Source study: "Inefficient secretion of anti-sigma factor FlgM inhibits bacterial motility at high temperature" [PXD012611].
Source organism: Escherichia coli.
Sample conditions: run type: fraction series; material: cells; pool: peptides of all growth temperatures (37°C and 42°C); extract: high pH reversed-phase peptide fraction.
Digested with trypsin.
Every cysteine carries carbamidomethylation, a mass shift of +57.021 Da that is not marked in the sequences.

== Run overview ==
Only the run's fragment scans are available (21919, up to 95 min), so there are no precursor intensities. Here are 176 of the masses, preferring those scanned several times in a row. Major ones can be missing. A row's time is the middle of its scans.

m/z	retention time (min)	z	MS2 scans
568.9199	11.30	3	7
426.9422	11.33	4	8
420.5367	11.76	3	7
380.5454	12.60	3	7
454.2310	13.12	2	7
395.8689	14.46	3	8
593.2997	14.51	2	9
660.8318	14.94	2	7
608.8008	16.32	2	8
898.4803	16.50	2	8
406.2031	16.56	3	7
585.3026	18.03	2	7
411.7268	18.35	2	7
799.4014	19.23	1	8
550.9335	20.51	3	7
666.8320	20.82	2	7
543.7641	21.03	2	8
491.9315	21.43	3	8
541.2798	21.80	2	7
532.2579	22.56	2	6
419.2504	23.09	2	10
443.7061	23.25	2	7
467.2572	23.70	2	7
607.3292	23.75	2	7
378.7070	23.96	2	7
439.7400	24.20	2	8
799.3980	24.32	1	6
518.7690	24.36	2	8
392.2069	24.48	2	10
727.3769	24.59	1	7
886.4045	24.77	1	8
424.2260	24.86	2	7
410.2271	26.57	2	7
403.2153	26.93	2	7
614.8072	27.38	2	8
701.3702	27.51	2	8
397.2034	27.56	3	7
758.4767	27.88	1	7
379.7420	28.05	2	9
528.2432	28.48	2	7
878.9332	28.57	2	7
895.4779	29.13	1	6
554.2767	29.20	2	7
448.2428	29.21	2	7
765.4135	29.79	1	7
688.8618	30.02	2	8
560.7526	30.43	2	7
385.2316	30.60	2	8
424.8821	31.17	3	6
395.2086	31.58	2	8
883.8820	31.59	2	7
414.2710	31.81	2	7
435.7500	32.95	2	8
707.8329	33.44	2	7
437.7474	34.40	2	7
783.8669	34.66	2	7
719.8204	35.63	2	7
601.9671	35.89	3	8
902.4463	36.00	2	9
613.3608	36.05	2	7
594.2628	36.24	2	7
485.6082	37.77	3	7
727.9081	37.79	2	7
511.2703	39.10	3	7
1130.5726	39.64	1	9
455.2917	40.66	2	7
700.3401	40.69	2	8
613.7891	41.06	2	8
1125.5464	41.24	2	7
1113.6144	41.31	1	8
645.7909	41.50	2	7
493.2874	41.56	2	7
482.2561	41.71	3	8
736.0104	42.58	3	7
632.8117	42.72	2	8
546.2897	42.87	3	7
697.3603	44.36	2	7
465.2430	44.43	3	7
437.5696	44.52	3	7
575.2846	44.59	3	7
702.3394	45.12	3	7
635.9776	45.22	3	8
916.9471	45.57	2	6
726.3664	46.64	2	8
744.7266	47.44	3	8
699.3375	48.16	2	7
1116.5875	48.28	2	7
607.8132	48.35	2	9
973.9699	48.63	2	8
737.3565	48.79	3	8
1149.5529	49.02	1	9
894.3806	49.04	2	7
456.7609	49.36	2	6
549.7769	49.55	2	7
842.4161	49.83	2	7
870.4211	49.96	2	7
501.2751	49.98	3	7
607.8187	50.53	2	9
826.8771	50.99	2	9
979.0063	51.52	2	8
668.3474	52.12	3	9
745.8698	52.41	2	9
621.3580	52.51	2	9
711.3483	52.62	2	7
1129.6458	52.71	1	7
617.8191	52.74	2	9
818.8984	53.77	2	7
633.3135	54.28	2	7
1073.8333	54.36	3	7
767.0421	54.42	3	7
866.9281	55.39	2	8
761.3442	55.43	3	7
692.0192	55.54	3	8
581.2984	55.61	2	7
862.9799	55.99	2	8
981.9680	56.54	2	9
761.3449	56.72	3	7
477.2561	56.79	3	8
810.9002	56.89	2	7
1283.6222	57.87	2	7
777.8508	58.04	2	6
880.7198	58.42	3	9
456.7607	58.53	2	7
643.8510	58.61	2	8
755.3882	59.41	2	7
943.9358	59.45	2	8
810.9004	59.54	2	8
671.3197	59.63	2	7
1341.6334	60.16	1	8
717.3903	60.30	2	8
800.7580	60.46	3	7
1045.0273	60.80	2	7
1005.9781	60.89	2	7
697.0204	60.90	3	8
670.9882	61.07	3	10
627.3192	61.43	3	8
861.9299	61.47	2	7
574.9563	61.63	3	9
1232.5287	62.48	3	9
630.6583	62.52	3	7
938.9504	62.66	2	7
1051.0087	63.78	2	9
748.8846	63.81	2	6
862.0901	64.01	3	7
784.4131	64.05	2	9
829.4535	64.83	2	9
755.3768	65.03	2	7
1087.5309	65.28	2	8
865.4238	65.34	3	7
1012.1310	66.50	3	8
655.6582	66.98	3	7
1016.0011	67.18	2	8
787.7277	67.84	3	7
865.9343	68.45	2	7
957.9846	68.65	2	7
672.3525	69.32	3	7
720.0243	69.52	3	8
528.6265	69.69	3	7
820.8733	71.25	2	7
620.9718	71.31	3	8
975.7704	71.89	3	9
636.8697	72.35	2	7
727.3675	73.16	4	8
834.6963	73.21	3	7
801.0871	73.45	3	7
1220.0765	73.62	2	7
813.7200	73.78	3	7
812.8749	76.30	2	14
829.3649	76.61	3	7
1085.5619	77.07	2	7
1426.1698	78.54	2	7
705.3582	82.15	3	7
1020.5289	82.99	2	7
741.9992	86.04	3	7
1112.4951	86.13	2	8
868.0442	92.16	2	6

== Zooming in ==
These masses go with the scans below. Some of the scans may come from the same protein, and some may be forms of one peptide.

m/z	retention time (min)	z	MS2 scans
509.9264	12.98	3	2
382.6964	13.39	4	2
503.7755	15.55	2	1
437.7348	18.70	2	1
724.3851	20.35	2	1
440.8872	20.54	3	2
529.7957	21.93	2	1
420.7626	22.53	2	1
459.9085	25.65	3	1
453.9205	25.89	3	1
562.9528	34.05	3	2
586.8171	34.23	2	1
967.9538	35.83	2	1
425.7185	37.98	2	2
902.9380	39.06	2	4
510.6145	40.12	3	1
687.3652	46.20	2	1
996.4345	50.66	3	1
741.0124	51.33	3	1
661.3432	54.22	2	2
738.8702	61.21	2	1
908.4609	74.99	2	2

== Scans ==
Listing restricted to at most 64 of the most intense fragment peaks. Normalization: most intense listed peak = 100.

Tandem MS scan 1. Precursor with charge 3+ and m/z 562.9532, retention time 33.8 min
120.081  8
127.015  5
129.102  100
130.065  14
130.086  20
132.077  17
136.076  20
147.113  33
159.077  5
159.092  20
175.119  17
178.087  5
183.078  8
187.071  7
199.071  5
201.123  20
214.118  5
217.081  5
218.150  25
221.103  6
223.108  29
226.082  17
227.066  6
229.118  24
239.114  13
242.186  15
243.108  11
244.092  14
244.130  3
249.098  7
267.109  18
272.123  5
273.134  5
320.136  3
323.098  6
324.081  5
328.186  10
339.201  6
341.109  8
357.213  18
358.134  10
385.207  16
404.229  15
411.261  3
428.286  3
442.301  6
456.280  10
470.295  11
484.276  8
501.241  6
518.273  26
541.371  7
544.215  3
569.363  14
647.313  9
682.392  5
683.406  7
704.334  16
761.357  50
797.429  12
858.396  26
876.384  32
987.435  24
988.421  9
Fragment ions:
mz,ion
147.113,y1
218.150,y2
404.229,y3
518.273,y4
647.313,y5
704.334,y6
761.357,y7
876.384,y8
242.186,b2
357.213,b3
470.295,b4
569.363,b5
683.406,b6
129.102,y1-18
130.086,y1-17
201.123,y2-17
501.241,y4-17
339.201,b3-18
442.301,a4
541.371,a5
159.077,GE-28 internal
187.071,GE internal
214.118,VN internal
229.118,DL internal
243.108,NQ internal
244.092,QD internal
244.130,KD internal
328.186,DLV internal
358.134,NQD internal
456.280,KDLV internal
159.092,W immonium
Peptide: LKDLVNQDGGENWAK
Confidence: 0.99

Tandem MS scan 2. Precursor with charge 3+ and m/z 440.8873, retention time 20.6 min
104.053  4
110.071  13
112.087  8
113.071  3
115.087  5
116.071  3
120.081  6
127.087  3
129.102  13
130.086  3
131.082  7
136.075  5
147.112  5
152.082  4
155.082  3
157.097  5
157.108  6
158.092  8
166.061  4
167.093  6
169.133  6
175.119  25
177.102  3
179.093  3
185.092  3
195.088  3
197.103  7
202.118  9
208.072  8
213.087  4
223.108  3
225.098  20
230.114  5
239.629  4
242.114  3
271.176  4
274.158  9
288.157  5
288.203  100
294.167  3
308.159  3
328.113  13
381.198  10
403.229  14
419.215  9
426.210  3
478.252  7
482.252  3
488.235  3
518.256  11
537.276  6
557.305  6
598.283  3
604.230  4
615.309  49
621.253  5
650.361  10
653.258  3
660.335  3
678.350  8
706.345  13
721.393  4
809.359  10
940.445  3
Fragment ions:
mz,ion
175.119,y1
288.203,y2
403.229,y3
202.118,y3^2
518.256,y4
615.309,y5
308.159,y5^2
225.098,b2
381.198,b3
478.252,b4
239.629,b4^2
288.157,b5^2
706.345,b6
157.108,y1-18
158.092,y1-17
271.176,y2-17
598.283,y5-17
197.103,a2
678.350,a6
185.092,PD-28 internal
213.087,PD internal
294.167,HR internal
328.113,PDD internal
482.252,RPPM internal
653.258,PPMPDD internal
104.053,M immonium
110.071,H immonium
112.087,R-17 immonium
Peptide: SHRPPMPDDLR
Confidence: 0.99

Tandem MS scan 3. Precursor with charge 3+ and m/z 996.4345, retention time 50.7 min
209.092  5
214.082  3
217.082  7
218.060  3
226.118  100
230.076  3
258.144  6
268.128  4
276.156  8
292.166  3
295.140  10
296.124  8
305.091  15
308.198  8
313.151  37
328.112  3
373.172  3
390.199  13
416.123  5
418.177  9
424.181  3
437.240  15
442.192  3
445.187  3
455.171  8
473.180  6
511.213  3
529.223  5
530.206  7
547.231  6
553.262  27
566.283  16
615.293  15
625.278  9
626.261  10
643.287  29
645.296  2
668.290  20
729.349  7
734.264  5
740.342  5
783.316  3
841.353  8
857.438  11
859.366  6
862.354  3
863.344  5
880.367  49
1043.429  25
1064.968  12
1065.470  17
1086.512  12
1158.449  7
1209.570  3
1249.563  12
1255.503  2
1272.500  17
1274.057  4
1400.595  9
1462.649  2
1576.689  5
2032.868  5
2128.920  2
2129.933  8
Fragment ions:
mz,ion
276.156,y2
390.199,y3
553.262,y4
668.290,y5
783.316,y6
880.367,y7
1043.429,y8
1158.449,y9
1272.500,y10
1400.595,y11
2128.920,y17
1064.968,y17^2
217.082,b2
442.192,b4
529.223,b5
859.366,b8
258.144,y2-18
373.172,y3-17
268.128,y4-18^2
862.354,y7-18
863.344,y7-17
296.124,b3-18
424.181,b4-18
511.213,b5-18
841.353,b8-18
295.140,PQS-18 internal
305.091,SCG internal
308.198,LPP internal
313.151,PQS internal
328.112,PDD internal
418.177,SCGL internal
437.240,PPIE internal
473.180,PQSC internal
530.206,PQSCG internal
566.283,PPIEE internal
643.287,PQSCGL internal
729.349,PPIEEY internal
734.264,PDDYNE internal
1065.470,y17^2 M+1
Peptide: DTPQSCGLPPIEEYKNDYPDDYNEK
Confidence: 0.99

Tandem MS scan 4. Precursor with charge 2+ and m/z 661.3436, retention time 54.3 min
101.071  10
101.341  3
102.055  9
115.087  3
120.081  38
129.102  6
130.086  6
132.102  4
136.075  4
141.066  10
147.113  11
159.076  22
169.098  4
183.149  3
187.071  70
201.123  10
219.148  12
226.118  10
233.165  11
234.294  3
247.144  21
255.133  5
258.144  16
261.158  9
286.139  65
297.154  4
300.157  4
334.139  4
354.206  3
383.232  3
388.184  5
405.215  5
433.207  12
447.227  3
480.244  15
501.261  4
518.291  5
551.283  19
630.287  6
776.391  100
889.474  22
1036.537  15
Fragment ions:
mz,ion
147.113,y1
480.244,y4
551.283,y5
776.391,y7
889.474,y8
1036.537,y9
187.071,b2
286.139,b3
433.207,b4
129.102,y1-18
130.086,y1-17
405.215,y3-18
159.076,a2
258.144,a3
219.148,VF-28 internal
226.118,PQ internal
233.165,FL-28 internal
247.144,VF internal
261.158,FL internal
297.154,PQA internal
334.139,GFE internal
630.287,PQAGFE internal
101.071,Q immonium
102.055,E immonium
120.081,F immonium
Peptide: GEVFLPQAGFEK
Confidence: 0.99

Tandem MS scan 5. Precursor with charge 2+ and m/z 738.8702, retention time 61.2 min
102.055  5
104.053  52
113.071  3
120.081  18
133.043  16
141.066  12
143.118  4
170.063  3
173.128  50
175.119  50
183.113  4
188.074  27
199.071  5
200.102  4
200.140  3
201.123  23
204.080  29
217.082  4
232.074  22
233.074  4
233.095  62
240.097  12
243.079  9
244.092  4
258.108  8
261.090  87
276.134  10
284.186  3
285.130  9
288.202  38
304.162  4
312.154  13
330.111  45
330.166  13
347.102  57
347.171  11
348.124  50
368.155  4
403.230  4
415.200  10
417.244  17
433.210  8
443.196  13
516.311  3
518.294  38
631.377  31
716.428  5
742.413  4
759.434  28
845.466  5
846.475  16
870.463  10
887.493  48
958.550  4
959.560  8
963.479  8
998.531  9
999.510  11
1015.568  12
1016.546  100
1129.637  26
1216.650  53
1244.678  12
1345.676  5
Fragment ions:
mz,ion
175.119,y1
288.202,y2
417.244,y3
518.294,y4
631.377,y5
759.434,y6
887.493,y7
1016.546,y8
1216.650,y10
261.090,b2
348.124,b3
742.413,y6-17
870.463,y7-17
998.531,y8-18
999.510,y8-17
243.079,b2-18
330.111,b3-18
443.196,b4-18
233.095,a2
173.128,SI-28 internal
183.113,SI-18 internal
199.071,ES-18 internal
201.123,SI internal
217.082,ES internal
240.097,EQ-18 internal
258.108,EQ internal
312.154,ESI-18 internal
330.166,ESI internal
102.055,E immonium
104.053,M immonium
Peptide: MESIEQQLTELR
Confidence: 0.99
Further peaks fit a co-eluting peptide: CADLGLETVIVER (2+, m/z 737.88): b2 232.074, y2 304.162, b3 347.102, y3 403.230, y4 516.311, y6 716.428, y7 845.466, y8 958.550

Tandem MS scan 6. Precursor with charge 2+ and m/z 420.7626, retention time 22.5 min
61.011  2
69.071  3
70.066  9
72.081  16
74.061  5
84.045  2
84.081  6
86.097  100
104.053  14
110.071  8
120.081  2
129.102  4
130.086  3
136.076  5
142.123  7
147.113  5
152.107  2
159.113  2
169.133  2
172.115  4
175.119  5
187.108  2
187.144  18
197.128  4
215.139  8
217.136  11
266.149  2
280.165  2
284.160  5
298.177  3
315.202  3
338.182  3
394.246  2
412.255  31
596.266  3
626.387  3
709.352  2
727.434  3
Fragment ions:
mz,ion
147.113,y1
315.202,y3
412.255,y4
626.387,y6
727.434,y7
215.139,b2
129.102,y1-18
130.086,y1-17
394.246,y4-18
197.128,b2-18
298.177,b3-18
187.144,a2
266.149,PPA internal
70.066,P immonium
74.061,T immonium
84.081,K-17 immonium
86.097,L/I immonium
Peptide: ITTLPPAK
Confidence: 0.99

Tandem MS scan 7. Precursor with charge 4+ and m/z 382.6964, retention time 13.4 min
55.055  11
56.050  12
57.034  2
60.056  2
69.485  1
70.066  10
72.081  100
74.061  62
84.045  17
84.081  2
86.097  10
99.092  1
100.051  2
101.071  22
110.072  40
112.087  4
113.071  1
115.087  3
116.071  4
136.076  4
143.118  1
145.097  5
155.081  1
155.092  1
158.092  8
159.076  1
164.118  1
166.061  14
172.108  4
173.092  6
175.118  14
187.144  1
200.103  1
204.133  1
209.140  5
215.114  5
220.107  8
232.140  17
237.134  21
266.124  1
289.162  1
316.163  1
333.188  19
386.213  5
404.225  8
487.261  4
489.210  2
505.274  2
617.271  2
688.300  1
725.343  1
Fragment ions:
mz,ion
175.118,y1
232.140,y2
333.188,y3
404.225,y4
505.274,y5
237.134,b2
725.343,b6
158.092,y1-17
215.114,y2-17
316.163,y3-17
386.213,y4-18
487.261,y5-18
209.140,a2
145.097,TA-28 internal
155.081,TA-18 internal
159.076,TG internal
172.108,QA-28 internal
173.092,TA internal
200.103,QA internal
266.124,HQ internal
489.210,HTSY internal
72.081,V immonium
74.061,T immonium
84.045,Q-17 immonium
101.071,Q immonium
110.072,H immonium
112.087,R-17 immonium
136.076,Y immonium
Peptide: VHTSYHQAVTATGR
Confidence: 0.99

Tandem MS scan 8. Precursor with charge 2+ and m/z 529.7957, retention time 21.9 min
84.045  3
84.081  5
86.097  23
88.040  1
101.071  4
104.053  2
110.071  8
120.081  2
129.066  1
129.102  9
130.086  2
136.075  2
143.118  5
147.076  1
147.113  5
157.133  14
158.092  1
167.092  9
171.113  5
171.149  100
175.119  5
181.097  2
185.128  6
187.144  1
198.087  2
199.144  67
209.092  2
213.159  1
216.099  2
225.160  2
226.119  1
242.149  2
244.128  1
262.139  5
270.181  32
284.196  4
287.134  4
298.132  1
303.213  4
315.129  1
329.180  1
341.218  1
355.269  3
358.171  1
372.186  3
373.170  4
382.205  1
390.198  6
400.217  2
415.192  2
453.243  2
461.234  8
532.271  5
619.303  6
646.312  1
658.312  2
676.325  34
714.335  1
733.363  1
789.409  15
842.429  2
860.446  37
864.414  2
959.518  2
Fragment ions:
mz,ion
147.113,y1
262.139,y2
390.198,y3
461.234,y4
532.271,y5
619.303,y6
676.325,y7
789.409,y8
860.446,y9
959.518,y10
199.144,b2
270.181,b3
129.102,y1-18
130.086,y1-17
244.128,y2-18
372.186,y3-18
373.170,y3-17
658.312,y7-18
842.429,y9-18
171.149,a2
143.118,VA-28 internal
157.133,AL-28 internal
171.113,VA internal
185.128,AL internal
198.087,GSA-18 internal
216.099,GSA internal
242.149,ALG internal
284.196,VAL internal
287.134,GSAA internal
315.129,AQD internal
329.180,ALGS internal
341.218,VALG internal
358.171,SAAQ internal
84.045,Q-17 immonium
84.081,K-17 immonium
86.097,L/I immonium
88.040,D immonium
101.071,Q immonium
Peptide: VVALGSAAQDK
Confidence: 0.99

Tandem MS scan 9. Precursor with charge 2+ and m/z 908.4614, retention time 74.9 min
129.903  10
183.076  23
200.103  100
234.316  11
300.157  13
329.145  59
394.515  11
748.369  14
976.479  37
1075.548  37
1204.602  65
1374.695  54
Fragment ions:
mz,ion
748.369,y6
976.479,y8
1075.548,y9
1204.602,y10
1374.695,y12
200.103,b2
329.145,b3
183.076,b2-17
300.157,ELG internal
Peptide: AQELGIEVIDEAEMLR
Confidence: 0.90

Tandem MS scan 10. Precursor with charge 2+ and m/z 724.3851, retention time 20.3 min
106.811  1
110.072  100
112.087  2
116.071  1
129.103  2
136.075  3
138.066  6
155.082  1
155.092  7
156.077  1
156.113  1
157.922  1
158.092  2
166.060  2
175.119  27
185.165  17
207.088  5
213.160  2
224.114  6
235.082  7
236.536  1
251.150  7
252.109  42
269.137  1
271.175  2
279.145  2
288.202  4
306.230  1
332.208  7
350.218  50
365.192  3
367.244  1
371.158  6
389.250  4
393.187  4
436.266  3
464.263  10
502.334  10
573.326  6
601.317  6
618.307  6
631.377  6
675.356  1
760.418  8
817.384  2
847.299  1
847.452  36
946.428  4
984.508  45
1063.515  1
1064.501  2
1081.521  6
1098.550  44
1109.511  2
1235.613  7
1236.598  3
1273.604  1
Fragment ions:
mz,ion
175.119,y1
288.202,y2
389.250,y3
502.334,y4
631.377,y5
760.418,y6
847.452,y7
984.508,y8
1098.550,y9
1235.613,y10
618.307,y10^2
213.160,b2
350.218,b3
464.263,b4
601.317,b5
946.428,b8
158.092,y1-17
271.175,y2-17
1081.521,y9-17
332.208,b3-18
185.165,a2
436.266,a4
573.326,a5
224.114,HN-28 internal
251.150,LH internal
252.109,HN internal
365.192,LHN internal
110.072,H immonium
112.087,R-17 immonium
Peptide: VLHNHSEELTLR
Confidence: 0.99

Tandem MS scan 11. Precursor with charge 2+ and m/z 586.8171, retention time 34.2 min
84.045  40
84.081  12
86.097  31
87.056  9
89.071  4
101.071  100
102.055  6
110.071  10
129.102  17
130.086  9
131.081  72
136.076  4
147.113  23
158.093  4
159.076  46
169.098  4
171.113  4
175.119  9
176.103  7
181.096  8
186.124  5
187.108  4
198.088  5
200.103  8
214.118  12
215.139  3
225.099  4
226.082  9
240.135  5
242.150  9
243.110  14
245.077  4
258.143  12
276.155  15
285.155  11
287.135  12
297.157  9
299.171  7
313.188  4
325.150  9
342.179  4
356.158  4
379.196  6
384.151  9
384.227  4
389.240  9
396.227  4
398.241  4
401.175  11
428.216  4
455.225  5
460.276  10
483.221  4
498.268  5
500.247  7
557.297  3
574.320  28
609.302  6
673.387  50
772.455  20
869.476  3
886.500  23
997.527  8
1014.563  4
Fragment ions:
mz,ion
147.113,y1
276.155,y2
389.240,y3
460.276,y4
574.320,y5
673.387,y6
772.455,y7
886.500,y8
1014.563,y9
159.076,b2
287.135,b3
401.175,b4
500.247,b5
129.102,y1-18
130.086,y1-17
258.143,y2-18
557.297,y5-17
869.476,y8-17
997.527,y9-17
384.151,b4-17
483.221,b5-17
131.081,a2
186.124,NV-28 internal
200.103,AQ internal
214.118,NV internal
243.110,QN internal
285.155,VNA internal
299.171,NAL internal
313.188,NVV internal
342.179,QNV internal
384.227,VVNA internal
398.241,VNAL internal
428.216,NALE internal
84.045,E-18 immonium
84.081,K-17 immonium
86.097,L/I immonium
87.056,N immonium
101.071,Q immonium
102.055,E immonium
Peptide: SAQNVVNALEK
Confidence: 0.99

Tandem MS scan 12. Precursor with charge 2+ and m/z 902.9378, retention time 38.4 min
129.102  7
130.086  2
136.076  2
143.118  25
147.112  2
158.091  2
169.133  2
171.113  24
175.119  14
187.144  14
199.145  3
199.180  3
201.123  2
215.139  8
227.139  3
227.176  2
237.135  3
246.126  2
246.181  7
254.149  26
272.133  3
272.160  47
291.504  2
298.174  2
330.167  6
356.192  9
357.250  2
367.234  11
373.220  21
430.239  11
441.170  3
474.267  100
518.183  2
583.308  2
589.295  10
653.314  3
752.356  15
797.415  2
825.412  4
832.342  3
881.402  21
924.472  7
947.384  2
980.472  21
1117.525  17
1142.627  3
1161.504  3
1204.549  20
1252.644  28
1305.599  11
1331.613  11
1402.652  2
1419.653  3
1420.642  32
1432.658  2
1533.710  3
Fragment ions: no ion series assigned
Peptide: no confident match

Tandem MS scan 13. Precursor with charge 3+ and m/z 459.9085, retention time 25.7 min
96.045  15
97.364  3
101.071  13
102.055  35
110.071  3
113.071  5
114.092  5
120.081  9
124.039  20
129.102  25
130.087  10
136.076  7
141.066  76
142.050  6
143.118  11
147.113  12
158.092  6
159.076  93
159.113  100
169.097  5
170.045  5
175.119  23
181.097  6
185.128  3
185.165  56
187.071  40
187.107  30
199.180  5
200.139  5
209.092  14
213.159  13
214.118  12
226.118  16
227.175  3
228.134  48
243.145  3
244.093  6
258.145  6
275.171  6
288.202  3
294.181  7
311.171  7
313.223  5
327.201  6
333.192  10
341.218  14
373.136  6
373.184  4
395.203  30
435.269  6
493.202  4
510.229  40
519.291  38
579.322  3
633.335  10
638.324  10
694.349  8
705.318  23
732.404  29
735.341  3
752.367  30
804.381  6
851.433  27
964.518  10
Fragment ions:
mz,ion
175.119,y1
395.203,y3
510.229,y4
638.324,y5
752.367,y6
851.433,y7
964.518,y8
187.071,b2
244.093,b3
158.092,y1-17
493.202,y4-17
735.341,y6-17
159.076,a2
228.134,GGI internal
327.201,LVN internal
341.218,GGIL internal
102.055,E immonium
136.076,Y immonium
Peptide: GEGGILVNKN(deam)GYR
Confidence: 0.99

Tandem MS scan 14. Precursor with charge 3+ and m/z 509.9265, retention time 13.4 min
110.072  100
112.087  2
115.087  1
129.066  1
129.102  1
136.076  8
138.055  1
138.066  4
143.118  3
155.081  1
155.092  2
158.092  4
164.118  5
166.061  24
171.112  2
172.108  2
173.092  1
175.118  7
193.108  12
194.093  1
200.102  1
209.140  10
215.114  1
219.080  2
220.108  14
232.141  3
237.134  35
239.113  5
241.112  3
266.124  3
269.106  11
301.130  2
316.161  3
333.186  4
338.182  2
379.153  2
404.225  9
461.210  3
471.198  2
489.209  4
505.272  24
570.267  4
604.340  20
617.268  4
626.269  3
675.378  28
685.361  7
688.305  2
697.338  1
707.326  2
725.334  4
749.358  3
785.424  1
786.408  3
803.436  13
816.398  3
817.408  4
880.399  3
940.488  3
Same neutral mass as scan 7, in a different charge state and at about the same time. Shared peaks include scan 7's b2, b6, y1, y2, y3, y4 and y5.
Fragment ions:
mz,ion
175.118,y1
232.141,y2
333.186,y3
404.225,y4
505.272,y5
604.340,y6
675.378,y7
803.436,y8
940.488,y9
237.134,b2
338.182,b3
725.334,b6
158.092,y1-17
215.114,y2-17
316.161,y3-17
785.424,y8-18
786.408,y8-17
570.267,b5-18
707.326,b6-18
209.140,a2
697.338,a6
143.118,AV-28 internal
155.081,TA-18 internal
171.112,AV internal
172.108,QA-28 internal
173.092,TA internal
200.102,QA internal
239.113,HT internal
266.124,HQ internal
301.130,YH internal
489.209,HTSY internal
110.072,H immonium
112.087,R-17 immonium
136.076,Y immonium
Peptide: VHTSYHQAVTATGR
Confidence: 0.99

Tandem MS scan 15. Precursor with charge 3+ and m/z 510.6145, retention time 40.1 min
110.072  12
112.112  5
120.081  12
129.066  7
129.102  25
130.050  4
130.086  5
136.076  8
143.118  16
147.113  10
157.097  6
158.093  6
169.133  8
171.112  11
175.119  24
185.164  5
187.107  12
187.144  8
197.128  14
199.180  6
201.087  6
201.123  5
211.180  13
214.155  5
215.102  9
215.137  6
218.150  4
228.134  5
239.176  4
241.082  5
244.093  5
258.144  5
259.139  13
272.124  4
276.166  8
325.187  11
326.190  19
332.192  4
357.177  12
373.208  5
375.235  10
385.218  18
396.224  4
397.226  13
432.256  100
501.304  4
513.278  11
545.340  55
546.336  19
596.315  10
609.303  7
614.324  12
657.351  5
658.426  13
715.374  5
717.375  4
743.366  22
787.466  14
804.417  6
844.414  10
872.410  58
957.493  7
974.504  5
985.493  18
Fragment ions:
mz,ion
175.119,y1
276.166,y2
375.235,y3
432.256,y4
545.340,y5
658.426,y6
787.466,y7
385.218,b3
513.278,b4
614.324,b5
743.366,b6
872.410,b7
985.493,b8
158.093,y1-17
259.139,y2-17
596.315,b5-18
715.374,a6
844.414,a7
957.493,a8
129.102,GV-28 internal
143.118,LG-28 internal
157.097,GV internal
171.112,LG internal
201.123,VT internal
244.093,DQ internal
258.144,GVT internal
357.177,IDQ internal
Peptide: RIDQTEEILGVTR
Confidence: 0.99
Further peaks fit a co-eluting peptide: AGVDVLGISTDKPEK (3+, m/z 510.28): b2 129.066, y1 147.113, b3 228.134, y3 373.208, y4 501.304, y6 717.375

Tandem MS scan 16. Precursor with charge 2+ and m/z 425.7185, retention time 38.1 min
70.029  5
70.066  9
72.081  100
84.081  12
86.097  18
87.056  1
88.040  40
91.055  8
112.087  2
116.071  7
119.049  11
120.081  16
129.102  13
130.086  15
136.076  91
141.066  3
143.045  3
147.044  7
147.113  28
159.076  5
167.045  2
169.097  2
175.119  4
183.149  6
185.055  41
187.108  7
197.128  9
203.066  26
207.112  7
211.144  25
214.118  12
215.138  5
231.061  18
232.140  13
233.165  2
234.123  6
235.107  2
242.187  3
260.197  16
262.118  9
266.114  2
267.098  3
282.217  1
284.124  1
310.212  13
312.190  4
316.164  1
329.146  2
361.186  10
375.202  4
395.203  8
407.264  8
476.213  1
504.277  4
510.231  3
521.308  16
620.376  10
Fragment ions:
mz,ion
147.113,y1
260.197,y2
407.264,y3
521.308,y4
620.376,y5
231.061,b2
129.102,y1-18
130.086,y1-17
242.187,y2-18
504.277,y4-17
88.040,a1
203.066,a2
214.118,VN internal
234.123,NF-28 internal
262.118,NF internal
329.146,DVN internal
361.186,VNF internal
375.202,NFL internal
476.213,DVNF internal
72.081,V immonium
84.081,K-17 immonium
86.097,L/I immonium
87.056,N immonium
120.081,F immonium
Peptide: DDVNFLK
Confidence: 0.99

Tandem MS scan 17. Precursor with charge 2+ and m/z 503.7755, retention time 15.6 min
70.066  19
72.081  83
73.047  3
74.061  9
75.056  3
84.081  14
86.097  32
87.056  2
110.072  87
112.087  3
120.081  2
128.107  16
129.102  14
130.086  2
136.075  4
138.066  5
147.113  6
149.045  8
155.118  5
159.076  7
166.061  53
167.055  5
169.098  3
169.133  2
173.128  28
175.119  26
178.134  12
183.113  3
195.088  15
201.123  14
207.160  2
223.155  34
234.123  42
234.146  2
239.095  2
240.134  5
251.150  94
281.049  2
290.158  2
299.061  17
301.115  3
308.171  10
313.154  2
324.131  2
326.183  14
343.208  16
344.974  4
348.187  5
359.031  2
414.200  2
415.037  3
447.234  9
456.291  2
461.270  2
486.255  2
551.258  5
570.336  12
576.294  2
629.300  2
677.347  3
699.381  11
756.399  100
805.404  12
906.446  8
Fragment ions:
mz,ion
175.119,y1
343.208,y3
456.291,y4
570.336,y5
699.381,y6
756.399,y7
447.234,y8^2
251.150,b2
308.171,b3
551.258,b5
326.183,y3-17
290.158,b3-18
223.155,a2
169.098,PA internal
195.088,HG internal
301.115,GEN internal
324.131,HGE internal
414.200,GENI internal
70.066,P immonium
86.097,L/I immonium
87.056,N immonium
110.072,H immonium
112.087,R-17 immonium
Peptide: LHGENIPAR
Confidence: 0.99
Further peaks fit a co-eluting peptide: VTGATDLSNK (2+, m/z 503.26): y1 147.113, b2 201.123, y3 348.187, y4 461.270, y5 576.294, y6 677.347, y8 805.404, y9 906.446

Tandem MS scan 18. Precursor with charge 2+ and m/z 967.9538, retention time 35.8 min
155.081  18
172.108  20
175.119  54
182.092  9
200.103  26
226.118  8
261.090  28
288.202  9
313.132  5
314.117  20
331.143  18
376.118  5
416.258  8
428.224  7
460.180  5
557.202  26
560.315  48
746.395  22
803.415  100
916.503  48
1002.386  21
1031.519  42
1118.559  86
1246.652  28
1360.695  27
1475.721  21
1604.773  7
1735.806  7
Fragment ions:
mz,ion
175.119,y1
288.202,y2
416.258,y3
560.315,y5
746.395,y6
803.415,y7
916.503,y8
1031.519,y9
1118.559,y10
1246.652,y11
1360.695,y12
1475.721,y13
1604.773,y14
1735.806,y15
200.103,b2
331.143,b3
182.092,b2-18
313.132,b3-18
314.117,b3-17
557.202,b5-18
1002.386,b9-17
172.108,a2
261.090,ME internal
376.118,MED internal
Peptide: QAMEDNKSDIGWGSQIR
Confidence: 0.99

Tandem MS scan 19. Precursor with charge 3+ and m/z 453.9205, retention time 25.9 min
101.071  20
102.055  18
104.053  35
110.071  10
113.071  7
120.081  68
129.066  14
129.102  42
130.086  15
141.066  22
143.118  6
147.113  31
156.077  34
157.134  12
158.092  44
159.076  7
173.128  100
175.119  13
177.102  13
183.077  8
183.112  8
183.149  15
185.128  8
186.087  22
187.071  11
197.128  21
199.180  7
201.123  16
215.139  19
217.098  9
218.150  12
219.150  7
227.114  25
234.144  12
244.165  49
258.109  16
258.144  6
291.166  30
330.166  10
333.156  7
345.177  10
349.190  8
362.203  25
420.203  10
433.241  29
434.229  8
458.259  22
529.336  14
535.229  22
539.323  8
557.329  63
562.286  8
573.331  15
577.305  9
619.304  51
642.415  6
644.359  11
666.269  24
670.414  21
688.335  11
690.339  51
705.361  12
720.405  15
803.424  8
Fragment ions:
mz,ion
147.113,y1
234.144,y2
291.166,y3
362.203,y4
433.241,y5
562.286,y6
619.304,y7
690.339,y8
803.424,y9
345.177,b3
458.259,b4
557.329,b5
670.414,b6
129.102,y1-18
130.086,y1-17
539.323,b5-18
529.336,a5
642.415,a6
258.109,AGE internal
330.166,TDL internal
102.055,E immonium
Peptide: KTDLVIAGEAAGSK
Confidence: 0.99

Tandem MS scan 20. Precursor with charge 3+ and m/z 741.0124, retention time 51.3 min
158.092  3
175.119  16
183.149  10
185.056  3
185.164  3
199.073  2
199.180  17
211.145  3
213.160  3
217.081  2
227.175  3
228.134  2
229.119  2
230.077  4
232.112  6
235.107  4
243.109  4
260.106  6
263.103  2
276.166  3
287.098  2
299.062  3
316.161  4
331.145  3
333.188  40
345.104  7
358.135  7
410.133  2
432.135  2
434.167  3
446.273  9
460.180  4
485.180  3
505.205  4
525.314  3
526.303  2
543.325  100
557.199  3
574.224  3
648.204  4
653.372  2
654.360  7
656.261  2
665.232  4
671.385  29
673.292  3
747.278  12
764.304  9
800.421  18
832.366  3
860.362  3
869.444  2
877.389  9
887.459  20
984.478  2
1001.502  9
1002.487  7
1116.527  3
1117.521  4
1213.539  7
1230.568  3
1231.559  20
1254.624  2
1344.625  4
Fragment ions: no ion series assigned
Peptide: unidentified

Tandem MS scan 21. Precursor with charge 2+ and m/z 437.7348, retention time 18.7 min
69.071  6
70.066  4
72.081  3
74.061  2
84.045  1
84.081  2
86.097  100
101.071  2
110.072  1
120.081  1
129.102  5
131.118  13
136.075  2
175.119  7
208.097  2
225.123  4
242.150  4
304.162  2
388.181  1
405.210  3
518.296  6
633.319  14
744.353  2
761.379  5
Fragment ions:
mz,ion
175.119,y1
304.162,y2
405.210,y3
518.296,y4
633.319,y5
761.379,y6
242.150,b2
388.181,y3-17
744.353,y6-17
225.123,b2-17
74.061,T immonium
84.045,E-18 immonium
86.097,L/I immonium
101.071,Q immonium
Peptide: IQDLTER
Confidence: 0.99

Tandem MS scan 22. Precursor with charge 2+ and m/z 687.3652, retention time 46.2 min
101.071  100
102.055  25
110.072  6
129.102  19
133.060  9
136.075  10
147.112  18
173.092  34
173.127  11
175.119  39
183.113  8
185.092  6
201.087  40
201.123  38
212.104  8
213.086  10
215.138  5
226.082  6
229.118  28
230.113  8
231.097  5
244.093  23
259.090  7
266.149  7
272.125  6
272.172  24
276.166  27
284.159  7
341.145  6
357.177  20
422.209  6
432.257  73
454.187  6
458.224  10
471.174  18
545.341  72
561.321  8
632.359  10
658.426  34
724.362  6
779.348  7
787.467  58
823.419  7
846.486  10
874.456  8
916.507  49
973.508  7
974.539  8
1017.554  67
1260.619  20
Compared with scan 15, this peptide measures about 156.11 Da lighter. Shared peaks include scan 15's y1, y2, y4, y5, y6 and y7. Moved by the same mass: scan 15's b3 to 229.118 (b2 here), b4 to 357.177 (b3 here), b5 to 458.224 (b4 here).
Fragment ions:
mz,ion
175.119,y1
276.166,y2
432.257,y4
545.341,y5
658.426,y6
787.467,y7
916.507,y8
1017.554,y9
229.118,b2
357.177,b3
458.224,b4
201.123,a2
212.104,QT-18 internal
213.086,TE-18 internal
230.113,QT internal
231.097,TE internal
244.093,DQ internal
259.090,EE internal
101.071,Q immonium
102.055,E immonium
Peptide: IDQTEEILGVTR
Confidence: 0.99

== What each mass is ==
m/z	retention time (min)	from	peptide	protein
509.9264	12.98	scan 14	VHTSYHQAVTATGR	polA
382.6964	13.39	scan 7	VHTSYHQAVTATGR	polA
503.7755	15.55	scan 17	LHGENIPAR	ligA
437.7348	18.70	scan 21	IQDLTER	prfB
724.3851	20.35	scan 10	VLHNHSEELTLR	polA
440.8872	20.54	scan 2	SHRPPMPDDLR	polA
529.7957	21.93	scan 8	VVALGSAAQDK	ahr
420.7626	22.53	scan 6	ITTLPPAK	frdA
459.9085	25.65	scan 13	GEGGILVNKN(deam)GYR	frdA
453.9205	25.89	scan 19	KTDLVIAGEAAGSK	ligA
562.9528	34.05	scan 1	LKDLVNQDGGENWAK	frdA
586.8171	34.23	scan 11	SAQNVVNALEK	ligA
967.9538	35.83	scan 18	QAMEDNKSDIGWGSQIR	prfB
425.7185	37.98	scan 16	DDVNFLK	frdA
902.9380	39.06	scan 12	unlabelled	-
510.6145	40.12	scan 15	RIDQTEEILGVTR	patZ
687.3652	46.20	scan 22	IDQTEEILGVTR	patZ
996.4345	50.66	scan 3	DTPQSCGLPPIEEYKNDYPDDYNEK	glpT
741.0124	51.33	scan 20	unlabelled	-
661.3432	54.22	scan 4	GEVFLPQAGFEK	ligA
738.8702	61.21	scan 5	MESIEQQLTELR	ligA
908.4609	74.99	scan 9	AQELGIEVIDEAEMLR	ligA

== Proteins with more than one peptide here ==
- Scans 1, 6, 13 and 16: 4 peptides of Fumarate reductase flavoprotein subunit (frdA, P00363). These scans cover residues 250-262, 437-451, 544-550 and 571-578 of its 602 residues.
- Scans 2, 7, 10 and 14: 3 peptides of DNA polymerase I (polA, P00582). These scans cover residues 79-89, 551-562 and 655-668 of its 928 residues.
- Scans 4, 5, 9, 11, 17 and 19: 6 peptides of DNA ligase (ligA, Q8XBL5). These scans cover residues 1-12, 159-167, 172-183, 492-502, 635-648 and 652-667 of its 671 residues.
- Scans 15 and 22: 2 peptides of Peptidyl-lysine N-acetyltransferase PatZ (patZ, P76594). These scans cover residues 786-798 of its 886 residues.
- Scans 18 and 21: 2 peptides of Peptide chain release factor 2 (prfB, P66024). These scans cover residues 11-17 and 308-324 of its 365 residues.